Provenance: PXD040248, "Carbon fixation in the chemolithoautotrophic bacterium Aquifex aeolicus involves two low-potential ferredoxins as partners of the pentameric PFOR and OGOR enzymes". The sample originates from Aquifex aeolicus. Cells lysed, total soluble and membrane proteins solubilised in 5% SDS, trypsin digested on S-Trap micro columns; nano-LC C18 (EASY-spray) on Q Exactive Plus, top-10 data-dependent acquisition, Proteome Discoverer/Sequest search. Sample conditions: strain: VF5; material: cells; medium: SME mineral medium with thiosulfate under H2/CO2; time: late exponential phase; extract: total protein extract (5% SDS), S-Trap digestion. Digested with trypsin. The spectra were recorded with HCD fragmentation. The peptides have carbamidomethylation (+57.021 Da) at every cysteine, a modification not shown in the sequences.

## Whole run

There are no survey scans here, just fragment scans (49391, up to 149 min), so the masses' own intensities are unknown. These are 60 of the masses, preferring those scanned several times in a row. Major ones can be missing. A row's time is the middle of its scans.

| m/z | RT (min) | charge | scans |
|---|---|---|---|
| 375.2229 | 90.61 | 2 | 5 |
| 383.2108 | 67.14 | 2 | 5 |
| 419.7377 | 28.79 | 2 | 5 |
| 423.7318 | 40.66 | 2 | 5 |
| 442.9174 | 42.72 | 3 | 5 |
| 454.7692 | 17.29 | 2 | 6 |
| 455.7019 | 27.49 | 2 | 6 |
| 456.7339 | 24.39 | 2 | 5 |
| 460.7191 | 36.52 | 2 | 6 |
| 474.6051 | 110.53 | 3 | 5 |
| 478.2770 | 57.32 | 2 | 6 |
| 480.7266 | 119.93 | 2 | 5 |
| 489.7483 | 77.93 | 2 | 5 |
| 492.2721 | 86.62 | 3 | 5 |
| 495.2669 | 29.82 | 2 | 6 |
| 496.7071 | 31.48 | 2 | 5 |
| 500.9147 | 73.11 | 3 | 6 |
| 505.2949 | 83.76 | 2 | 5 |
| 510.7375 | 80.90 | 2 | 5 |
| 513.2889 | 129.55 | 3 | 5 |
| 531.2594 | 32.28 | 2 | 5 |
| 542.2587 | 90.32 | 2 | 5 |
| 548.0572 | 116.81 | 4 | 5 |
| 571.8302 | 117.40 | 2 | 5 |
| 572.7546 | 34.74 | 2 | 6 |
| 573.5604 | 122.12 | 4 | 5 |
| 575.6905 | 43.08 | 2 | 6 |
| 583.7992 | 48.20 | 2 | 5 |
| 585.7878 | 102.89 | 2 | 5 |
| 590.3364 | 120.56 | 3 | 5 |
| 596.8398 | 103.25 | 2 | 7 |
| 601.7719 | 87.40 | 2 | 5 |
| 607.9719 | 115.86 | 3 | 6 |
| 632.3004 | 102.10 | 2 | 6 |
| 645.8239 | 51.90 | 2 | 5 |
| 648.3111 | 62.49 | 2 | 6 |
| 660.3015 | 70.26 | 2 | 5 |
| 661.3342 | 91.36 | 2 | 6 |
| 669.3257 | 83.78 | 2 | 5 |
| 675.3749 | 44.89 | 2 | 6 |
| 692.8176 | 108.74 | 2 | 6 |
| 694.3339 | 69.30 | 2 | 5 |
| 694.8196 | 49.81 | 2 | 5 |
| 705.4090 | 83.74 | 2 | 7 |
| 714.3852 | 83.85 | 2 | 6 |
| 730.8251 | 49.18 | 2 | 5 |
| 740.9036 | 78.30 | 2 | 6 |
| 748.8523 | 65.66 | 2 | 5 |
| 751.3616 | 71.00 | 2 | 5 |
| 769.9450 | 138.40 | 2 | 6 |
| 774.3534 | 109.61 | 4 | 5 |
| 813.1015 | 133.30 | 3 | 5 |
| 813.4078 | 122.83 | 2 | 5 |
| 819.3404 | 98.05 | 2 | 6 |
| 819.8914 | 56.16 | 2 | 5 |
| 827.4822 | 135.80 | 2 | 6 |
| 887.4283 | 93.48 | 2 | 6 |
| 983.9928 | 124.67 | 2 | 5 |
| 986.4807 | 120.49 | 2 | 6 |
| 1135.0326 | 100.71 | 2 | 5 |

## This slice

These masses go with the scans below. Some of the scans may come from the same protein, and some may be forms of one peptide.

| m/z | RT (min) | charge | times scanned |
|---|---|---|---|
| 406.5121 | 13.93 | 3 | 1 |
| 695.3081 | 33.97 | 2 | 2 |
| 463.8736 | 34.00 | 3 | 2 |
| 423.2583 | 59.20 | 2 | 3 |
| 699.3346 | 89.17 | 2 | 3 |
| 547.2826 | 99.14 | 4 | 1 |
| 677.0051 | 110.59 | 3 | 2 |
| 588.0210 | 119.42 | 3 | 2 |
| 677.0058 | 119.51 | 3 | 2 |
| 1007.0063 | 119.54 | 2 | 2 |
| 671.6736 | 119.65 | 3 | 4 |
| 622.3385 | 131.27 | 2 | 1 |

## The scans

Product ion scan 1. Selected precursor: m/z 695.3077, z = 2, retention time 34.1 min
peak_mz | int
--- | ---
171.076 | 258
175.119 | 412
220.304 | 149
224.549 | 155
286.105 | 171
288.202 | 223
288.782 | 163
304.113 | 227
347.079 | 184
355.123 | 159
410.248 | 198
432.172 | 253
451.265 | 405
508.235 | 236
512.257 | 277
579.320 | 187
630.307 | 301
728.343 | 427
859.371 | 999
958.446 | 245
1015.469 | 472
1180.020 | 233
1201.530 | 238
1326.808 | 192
Proposed sequence: STDAGVMTDHEAR
Reliability: almost certain
Protein: Small ribosomal subunit protein uS8 (rpsH, O67566)
Assignments: 175.119 -> y1, 512.257 -> y4, 728.343 -> y6, 859.371 -> y7, 958.446 -> y8, 1015.469 -> y9, 508.235 -> y9^2, 1201.530 -> y11, 304.113 -> b3, 432.172 -> b5, 171.076 -> b2-H2O, 286.105 -> b3-H2O

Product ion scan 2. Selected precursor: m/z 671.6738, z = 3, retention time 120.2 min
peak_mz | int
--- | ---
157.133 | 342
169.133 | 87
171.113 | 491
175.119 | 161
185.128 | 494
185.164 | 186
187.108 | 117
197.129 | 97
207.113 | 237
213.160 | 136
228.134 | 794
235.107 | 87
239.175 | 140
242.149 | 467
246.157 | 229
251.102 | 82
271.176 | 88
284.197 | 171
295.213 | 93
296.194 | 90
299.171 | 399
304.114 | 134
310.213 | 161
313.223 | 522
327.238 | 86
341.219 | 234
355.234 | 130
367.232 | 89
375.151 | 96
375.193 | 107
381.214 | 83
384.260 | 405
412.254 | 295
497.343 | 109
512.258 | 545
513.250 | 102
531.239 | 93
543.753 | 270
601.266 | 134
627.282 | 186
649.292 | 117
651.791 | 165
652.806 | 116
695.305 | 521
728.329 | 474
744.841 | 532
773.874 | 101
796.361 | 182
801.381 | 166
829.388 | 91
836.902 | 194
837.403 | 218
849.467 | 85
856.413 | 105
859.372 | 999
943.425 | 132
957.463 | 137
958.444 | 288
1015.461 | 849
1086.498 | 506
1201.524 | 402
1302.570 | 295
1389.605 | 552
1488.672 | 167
Relative to scan 1, the neutral mass is about 623.40 Da heavier. Shared peaks include scan 1's y1, y4, y6, y7, y8, y9 and y11.
Proposed sequence: GLGIAIVSTDAGVMTDHEAR
Reliability: almost certain
Protein: Small ribosomal subunit protein uS8 (rpsH, O67566)
Assignments: 175.119 -> y1, 246.157 -> y2, 512.258 -> y4, 627.282 -> y5, 728.329 -> y6, 859.372 -> y7, 958.444 -> y8, 1015.461 -> y9, 1086.498 -> y10, 543.753 -> y10^2, 1201.524 -> y11, 601.266 -> y11^2, 1302.570 -> y12, 651.791 -> y12^2, 1389.605 -> y13, 695.305 -> y13^2, 1488.672 -> y14, 744.841 -> y14^2, 801.381 -> y15^2, 836.902 -> y16^2, 171.113 -> b2, 228.134 -> b3, 341.219 -> b4, 412.254 -> b5, 313.223 -> a4, 384.260 -> a5, 157.133 -> internal-IA-CO, 185.128 -> internal-IA, 185.164 -> internal-IV-CO, 187.108 -> internal-VS, 213.160 -> internal-IV, 242.149 -> internal-GIA, 284.197 -> internal-LGI, 304.114 -> internal-STD, 355.234 -> internal-LGIA, 375.151 -> internal-STDA, 837.403 -> y16^2 M+1

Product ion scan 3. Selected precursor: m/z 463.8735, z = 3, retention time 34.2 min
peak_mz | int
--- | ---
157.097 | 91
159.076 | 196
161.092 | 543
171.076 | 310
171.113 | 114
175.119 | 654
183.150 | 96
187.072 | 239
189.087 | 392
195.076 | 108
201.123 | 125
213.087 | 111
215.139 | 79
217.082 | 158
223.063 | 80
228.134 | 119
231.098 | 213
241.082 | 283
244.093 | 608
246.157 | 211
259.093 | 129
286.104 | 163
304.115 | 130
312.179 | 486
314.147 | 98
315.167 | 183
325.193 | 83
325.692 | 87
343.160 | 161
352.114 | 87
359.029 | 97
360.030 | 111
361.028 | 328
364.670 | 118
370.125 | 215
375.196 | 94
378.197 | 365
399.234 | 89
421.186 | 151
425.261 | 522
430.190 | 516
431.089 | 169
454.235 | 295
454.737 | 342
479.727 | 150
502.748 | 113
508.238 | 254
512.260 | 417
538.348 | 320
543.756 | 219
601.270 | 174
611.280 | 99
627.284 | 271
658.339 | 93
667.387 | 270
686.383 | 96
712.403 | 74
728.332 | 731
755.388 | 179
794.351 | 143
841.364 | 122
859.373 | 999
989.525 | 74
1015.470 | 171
The same neutral mass as scan 1, at another charge and at about the same time. Shared peaks include scan 1's b3, y1, y4, y6, y7, y9 and y9^2.
Proposed sequence: STDAGVMTDHEAR
Reliability: almost certain
Protein: Small ribosomal subunit protein uS8 (rpsH, O67566)
Assignments: 175.119 -> y1, 246.157 -> y2, 375.196 -> y3, 512.260 -> y4, 627.284 -> y5, 314.147 -> y5^2, 728.332 -> y6, 364.670 -> y6^2, 859.373 -> y7, 430.190 -> y7^2, 479.727 -> y8^2, 1015.470 -> y9, 508.238 -> y9^2, 543.756 -> y10^2, 601.270 -> y11^2, 189.087 -> b2, 304.115 -> b3, 841.364 -> y7-H2O, 421.186 -> y7-H2O^2, 171.076 -> b2-H2O, 286.104 -> b3-H2O, 161.092 -> a2, 157.097 -> internal-GV, 159.076 -> internal-DA-CO, 187.072 -> internal-DA, 217.082 -> internal-TD, 228.134 -> internal-AGV, 244.093 -> internal-DAG, 343.160 -> internal-DAGV

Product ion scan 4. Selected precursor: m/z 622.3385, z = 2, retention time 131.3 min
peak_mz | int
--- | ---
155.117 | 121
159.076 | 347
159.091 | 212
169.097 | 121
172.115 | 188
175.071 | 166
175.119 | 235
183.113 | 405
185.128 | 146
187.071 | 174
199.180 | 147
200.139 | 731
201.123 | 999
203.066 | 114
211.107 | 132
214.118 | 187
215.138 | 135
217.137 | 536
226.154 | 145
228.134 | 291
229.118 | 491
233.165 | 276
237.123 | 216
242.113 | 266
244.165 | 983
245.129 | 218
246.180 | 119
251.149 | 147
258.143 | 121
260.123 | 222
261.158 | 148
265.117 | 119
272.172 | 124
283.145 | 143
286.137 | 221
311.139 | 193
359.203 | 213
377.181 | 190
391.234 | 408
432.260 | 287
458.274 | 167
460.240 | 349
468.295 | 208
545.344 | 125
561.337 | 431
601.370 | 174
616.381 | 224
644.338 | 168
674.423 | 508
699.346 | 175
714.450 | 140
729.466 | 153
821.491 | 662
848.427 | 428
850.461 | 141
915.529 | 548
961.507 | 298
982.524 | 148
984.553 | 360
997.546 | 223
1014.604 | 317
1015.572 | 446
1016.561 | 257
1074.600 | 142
Proposed sequence: TGTYFIGLFPK
Reliability: almost certain
Protein: Putative zinc metalloprotease aq_1964 (aq_1964, O67776)
Assignments: 244.165 -> y2, 391.234 -> y3, 561.337 -> y5, 674.423 -> y6, 821.491 -> y7, 984.553 -> y8, 159.076 -> b2, 260.123 -> b3, 226.154 -> y2-H2O, 242.113 -> b3-H2O

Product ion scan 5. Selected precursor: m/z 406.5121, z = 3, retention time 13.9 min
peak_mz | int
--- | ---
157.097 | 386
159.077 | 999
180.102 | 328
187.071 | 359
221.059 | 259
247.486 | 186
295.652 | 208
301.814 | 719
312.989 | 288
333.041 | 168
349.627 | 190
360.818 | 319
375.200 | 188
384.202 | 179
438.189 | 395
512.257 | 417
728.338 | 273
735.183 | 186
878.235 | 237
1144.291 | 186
Against scan 3, the neutral mass is about 172.08 Da lighter. The peaks in common include that scan's y3, y4 and y6.
Proposed sequence: DAGVM(ox)TDHEAR
Reliability: almost certain
Protein: Small ribosomal subunit protein uS8 (rpsH, O67566)
Assignments: 375.200 -> y3, 512.257 -> y4, 728.338 -> y6, 438.189 -> y7^2, 187.071 -> b2, 159.077 -> a2, 157.097 -> internal-GV

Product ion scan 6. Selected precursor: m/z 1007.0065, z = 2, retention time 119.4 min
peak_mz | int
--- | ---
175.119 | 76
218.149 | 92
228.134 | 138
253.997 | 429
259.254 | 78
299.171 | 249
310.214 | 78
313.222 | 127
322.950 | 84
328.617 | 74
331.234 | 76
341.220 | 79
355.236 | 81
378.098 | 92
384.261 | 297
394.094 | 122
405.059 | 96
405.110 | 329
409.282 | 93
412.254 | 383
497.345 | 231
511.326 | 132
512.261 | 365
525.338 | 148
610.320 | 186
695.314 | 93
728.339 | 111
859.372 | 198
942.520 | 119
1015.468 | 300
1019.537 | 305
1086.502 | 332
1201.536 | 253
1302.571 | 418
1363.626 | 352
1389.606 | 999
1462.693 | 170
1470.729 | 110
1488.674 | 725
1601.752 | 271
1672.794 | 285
Same neutral mass as scan 2, at another charge. Shared peaks include scan 2's y7, y9, y10, y11, y12, y13, y13^2 and y14.
Proposed sequence: GLGIAIVSTDAGVMTDHEAR
Reliability: almost certain
Protein: Small ribosomal subunit protein uS8 (rpsH, O67566)
Assignments: 175.119 -> y1, 512.261 -> y4, 728.339 -> y6, 859.372 -> y7, 1015.468 -> y9, 1086.502 -> y10, 1201.536 -> y11, 1302.571 -> y12, 1389.606 -> y13, 695.314 -> y13^2, 1488.674 -> y14, 1601.752 -> y15, 1672.794 -> y16, 228.134 -> b3, 341.220 -> b4, 412.254 -> b5, 525.338 -> b6, 313.222 -> a4, 384.261 -> a5, 497.345 -> a6, 355.236 -> internal-LGIA

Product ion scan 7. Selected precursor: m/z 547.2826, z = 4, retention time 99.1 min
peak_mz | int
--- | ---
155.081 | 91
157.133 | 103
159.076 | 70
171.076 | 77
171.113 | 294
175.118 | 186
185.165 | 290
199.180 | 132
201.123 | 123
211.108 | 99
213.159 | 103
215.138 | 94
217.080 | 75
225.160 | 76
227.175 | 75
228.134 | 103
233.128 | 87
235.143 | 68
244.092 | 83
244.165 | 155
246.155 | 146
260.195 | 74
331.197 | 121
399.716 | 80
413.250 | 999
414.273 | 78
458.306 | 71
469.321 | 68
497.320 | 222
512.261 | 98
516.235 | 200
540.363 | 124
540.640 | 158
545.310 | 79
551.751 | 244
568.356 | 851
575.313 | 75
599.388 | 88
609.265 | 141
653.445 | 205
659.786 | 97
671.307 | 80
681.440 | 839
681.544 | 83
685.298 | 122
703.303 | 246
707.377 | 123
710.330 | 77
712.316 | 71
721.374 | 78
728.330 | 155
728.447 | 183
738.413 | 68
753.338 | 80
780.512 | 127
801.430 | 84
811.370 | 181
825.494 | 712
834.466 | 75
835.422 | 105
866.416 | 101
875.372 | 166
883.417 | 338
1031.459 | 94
Proposed sequence: RGLGIAIVSTDAGVM(ox)TDHEAR selected as M+1
Reliability: almost certain
Protein: Small ribosomal subunit protein uS8 (rpsH, O67566)
Assignments: 175.118 -> y1, 246.155 -> y2, 512.261 -> y4, 728.330 -> y6, 875.372 -> y7, 1031.459 -> y9, 516.235 -> y9^2, 551.751 -> y10^2, 609.265 -> y11^2, 659.786 -> y12^2, 703.303 -> y13^2, 497.320 -> b5, 568.356 -> b6, 681.440 -> b7, 780.512 -> b8, 710.330 -> y6-H2O, 811.370 -> y7-CH4SO, 671.307 -> y13-CH4SO^2, 540.363 -> a6, 653.445 -> a7, 228.134 -> internal-GLG, 244.092 -> internal-DAG

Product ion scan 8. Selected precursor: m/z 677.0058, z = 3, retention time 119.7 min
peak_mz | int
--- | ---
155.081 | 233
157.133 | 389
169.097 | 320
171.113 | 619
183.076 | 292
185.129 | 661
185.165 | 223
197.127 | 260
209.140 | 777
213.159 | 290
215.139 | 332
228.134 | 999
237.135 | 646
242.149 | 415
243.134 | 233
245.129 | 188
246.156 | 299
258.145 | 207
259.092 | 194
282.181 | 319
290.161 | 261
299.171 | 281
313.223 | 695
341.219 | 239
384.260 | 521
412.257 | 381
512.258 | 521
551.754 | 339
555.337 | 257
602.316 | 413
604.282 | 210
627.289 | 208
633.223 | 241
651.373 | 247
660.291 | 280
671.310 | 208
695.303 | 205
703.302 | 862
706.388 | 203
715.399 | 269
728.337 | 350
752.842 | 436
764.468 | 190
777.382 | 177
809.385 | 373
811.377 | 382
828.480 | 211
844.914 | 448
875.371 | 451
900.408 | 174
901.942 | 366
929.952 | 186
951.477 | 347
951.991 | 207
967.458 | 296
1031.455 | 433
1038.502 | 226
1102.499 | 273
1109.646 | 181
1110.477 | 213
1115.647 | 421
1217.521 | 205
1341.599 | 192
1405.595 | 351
Relative to scan 2, this peptide measures about 16.00 Da heavier. Shared peaks include scan 2's b2, b3, b4, b5, y2, y4, y5 and y6. Moved by the same mass, divided by the ion's charge: that scan's y7 to 875.371, y9 to 1031.455, y10 to 1102.499, y10^2 to 551.754, y11 to 1217.521.
Proposed sequence: GLGIAIVSTDAGVM(ox)TDHEAR
Reliability: almost certain
Protein: Small ribosomal subunit protein uS8 (rpsH, O67566)
Assignments: 246.156 -> y2, 512.258 -> y4, 627.289 -> y5, 728.337 -> y6, 875.371 -> y7, 1031.455 -> y9, 1102.499 -> y10, 551.754 -> y10^2, 1217.521 -> y11, 1405.595 -> y13, 703.302 -> y13^2, 752.842 -> y14^2, 809.385 -> y15^2, 844.914 -> y16^2, 929.952 -> y18^2, 171.113 -> b2, 228.134 -> b3, 341.219 -> b4, 412.257 -> b5, 811.377 -> y7-CH4SO, 967.458 -> y9-CH4SO, 1038.502 -> y10-CH4SO, 1341.599 -> y13-CH4SO, 671.310 -> y13-CH4SO^2, 777.382 -> y15-CH4SO^2, 313.223 -> a4, 384.260 -> a5, 242.149 -> internal-GIA

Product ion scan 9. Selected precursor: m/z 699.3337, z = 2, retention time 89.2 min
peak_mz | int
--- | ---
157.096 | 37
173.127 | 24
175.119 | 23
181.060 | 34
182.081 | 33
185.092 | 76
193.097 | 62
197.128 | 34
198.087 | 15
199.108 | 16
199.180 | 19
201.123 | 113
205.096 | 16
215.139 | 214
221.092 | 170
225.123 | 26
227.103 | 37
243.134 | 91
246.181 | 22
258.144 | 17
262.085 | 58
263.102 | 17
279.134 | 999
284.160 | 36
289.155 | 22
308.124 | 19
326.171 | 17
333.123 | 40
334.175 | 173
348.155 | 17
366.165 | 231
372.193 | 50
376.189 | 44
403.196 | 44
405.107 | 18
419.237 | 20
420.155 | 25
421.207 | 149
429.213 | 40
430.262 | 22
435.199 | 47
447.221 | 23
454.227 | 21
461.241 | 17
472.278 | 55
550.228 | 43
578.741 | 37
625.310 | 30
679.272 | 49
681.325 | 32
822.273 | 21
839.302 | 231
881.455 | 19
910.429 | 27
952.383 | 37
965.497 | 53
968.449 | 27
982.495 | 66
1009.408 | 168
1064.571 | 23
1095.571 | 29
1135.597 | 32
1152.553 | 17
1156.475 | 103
Proposed sequence: not identified

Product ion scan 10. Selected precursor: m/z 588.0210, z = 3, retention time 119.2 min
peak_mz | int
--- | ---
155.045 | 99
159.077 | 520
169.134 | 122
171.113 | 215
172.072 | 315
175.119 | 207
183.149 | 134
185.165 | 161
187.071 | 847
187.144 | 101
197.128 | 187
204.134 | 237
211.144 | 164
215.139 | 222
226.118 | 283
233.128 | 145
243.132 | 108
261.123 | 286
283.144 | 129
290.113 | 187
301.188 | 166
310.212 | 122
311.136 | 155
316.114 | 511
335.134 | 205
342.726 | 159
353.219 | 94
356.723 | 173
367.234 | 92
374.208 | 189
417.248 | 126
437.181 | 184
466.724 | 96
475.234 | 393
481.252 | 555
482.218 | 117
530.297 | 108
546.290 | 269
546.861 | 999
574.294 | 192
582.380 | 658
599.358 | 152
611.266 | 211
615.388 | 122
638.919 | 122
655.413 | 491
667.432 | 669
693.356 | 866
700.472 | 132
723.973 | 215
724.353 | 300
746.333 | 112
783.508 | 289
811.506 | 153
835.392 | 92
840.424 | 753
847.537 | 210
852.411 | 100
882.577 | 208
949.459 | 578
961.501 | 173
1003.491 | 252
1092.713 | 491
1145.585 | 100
Proposed sequence: GEELGIAPLVKPVVGGVK
Reliability: almost certain
Protein: Putative zinc metalloprotease aq_1964 (aq_1964, O67776)
Assignments: 655.413 -> y7, 783.508 -> y8, 882.577 -> y9, 1092.713 -> y11, 546.861 -> y11^2, 582.380 -> y12^2, 638.919 -> y13^2, 667.432 -> y14^2, 723.973 -> y15^2, 187.071 -> b2, 316.114 -> b3, 159.077 -> a2, 310.212 -> internal-PLV, 353.219 -> internal-PVVG
Likely co-fragmented peptide: LKPYLPVPQIEYDGK, charge 3, m/z 587.33; its peaks: 204.134 -> y2, 611.266 -> y5, 615.388 -> b5, 724.353 -> y6, 811.506 -> b7, 852.411 -> y7, 949.459 -> y8, 1145.585 -> y10

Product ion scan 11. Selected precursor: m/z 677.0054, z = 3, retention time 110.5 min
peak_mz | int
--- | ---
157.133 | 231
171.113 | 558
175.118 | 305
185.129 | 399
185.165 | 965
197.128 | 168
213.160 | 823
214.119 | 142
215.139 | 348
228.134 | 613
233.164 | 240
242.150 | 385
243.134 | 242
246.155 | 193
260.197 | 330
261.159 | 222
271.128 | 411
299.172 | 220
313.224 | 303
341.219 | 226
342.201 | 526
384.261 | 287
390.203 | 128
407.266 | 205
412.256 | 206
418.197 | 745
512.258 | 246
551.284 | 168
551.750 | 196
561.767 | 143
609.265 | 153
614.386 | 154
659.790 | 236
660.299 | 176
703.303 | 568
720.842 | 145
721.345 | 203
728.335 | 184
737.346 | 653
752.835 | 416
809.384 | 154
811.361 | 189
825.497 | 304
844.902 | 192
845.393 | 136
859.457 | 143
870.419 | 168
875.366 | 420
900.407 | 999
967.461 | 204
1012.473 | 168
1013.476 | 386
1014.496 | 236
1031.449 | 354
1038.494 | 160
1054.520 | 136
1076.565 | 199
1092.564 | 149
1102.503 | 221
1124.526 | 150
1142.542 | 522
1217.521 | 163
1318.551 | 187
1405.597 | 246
Same precursor as scan 8, but 9 min earlier. Recurring here: that scan's y10, y10^2, y11, y13, y13^2, y14^2, y15^2 and y16^2.
Proposed sequence: GLGIAIVSTDAGVM(ox)TDHEAR
Reliability: almost certain
Protein: Small ribosomal subunit protein uS8 (rpsH, O67566)
Assignments: 175.118 -> y1, 246.155 -> y2, 512.258 -> y4, 728.335 -> y6, 875.366 -> y7, 1031.449 -> y9, 1102.503 -> y10, 551.750 -> y10^2, 1217.521 -> y11, 609.265 -> y11^2, 1318.551 -> y12, 659.790 -> y12^2, 1405.597 -> y13, 703.303 -> y13^2, 752.835 -> y14^2, 809.384 -> y15^2, 844.902 -> y16^2, 171.113 -> b2, 228.134 -> b3, 341.219 -> b4, 412.256 -> b5, 967.461 -> y9-CH4SO, 1038.494 -> y10-CH4SO, 720.842 -> y14-CH4SO^2, 313.224 -> a4, 384.261 -> a5, 242.150 -> internal-GIA, 721.345 -> y14-CH4SO^2 M+1
Likely co-fragmented peptide: VLEIYGEFQEK, charge 2, m/z 677.85; its peaks: 213.160 -> b2, 342.201 -> b3, 551.284 -> y4, 737.346 -> y6, 900.407 -> y7, 1142.542 -> y9

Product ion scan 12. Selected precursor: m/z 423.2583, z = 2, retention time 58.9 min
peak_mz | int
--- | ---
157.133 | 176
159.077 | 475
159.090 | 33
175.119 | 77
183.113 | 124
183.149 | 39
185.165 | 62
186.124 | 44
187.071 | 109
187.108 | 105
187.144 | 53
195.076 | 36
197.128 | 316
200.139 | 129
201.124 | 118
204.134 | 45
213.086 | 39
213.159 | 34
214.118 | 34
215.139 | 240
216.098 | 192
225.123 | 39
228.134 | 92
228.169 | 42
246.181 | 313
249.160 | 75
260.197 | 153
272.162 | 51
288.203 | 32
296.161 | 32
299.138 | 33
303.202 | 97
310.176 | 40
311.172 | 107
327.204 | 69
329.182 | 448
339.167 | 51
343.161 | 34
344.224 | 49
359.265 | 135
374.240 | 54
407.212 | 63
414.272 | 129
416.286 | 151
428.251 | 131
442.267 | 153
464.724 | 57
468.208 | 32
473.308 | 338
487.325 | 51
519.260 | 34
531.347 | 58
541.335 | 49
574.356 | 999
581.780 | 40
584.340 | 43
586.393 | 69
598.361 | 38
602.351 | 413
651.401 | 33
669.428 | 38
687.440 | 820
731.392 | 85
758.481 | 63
Proposed sequence: SAITNIVK
Reliability: almost certain
Protein: Small ribosomal subunit protein uS8 (rpsH, O67566)
Assignments: 246.181 -> y2, 359.265 -> y3, 473.308 -> y4, 574.356 -> y5, 687.440 -> y6, 344.224 -> y6^2, 758.481 -> y7, 159.077 -> b2, 272.162 -> b3, 228.169 -> y2-H2O, 669.428 -> y6-H2O, 311.172 -> internal-ITN-H2O, 327.204 -> internal-NIV, 329.182 -> internal-ITN, 428.251 -> internal-TNIV, 442.267 -> internal-ITNI

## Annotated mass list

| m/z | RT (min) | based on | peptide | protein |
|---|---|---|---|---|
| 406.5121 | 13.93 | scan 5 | DAGVM(ox)TDHEAR | rpsH |
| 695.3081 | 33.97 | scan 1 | STDAGVMTDHEAR | rpsH |
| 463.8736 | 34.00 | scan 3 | STDAGVMTDHEAR | rpsH |
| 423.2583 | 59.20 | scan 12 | SAITNIVK | rpsH |
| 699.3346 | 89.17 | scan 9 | unassigned | - |
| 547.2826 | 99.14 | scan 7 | RGLGIAIVSTDAGVM(ox)TDHEAR selected as M+1 | rpsH |
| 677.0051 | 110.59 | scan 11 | GLGIAIVSTDAGVM(ox)TDHEAR | rpsH |
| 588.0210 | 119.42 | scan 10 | GEELGIAPLVKPVVGGVK | aq_1964 |
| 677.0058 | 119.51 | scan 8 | GLGIAIVSTDAGVM(ox)TDHEAR | rpsH |
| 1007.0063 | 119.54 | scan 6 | GLGIAIVSTDAGVMTDHEAR | rpsH |
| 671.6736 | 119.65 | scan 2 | GLGIAIVSTDAGVMTDHEAR | rpsH |
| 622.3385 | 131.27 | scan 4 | TGTYFIGLFPK | aq_1964 |

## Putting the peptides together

- Scans 1, 2, 3, 5, 6, 7, 8, 11 and 12: 5 peptides of Small ribosomal subunit protein uS8 (rpsH, O67566). These scans cover residues 108-115 and 135-155 of its 168 residues.
- Scans 4 and 10: 2 peptides of Putative zinc metalloprotease aq_1964 (aq_1964, O67776). These scans cover residues 198-215 and 280-290 of its 429 residues.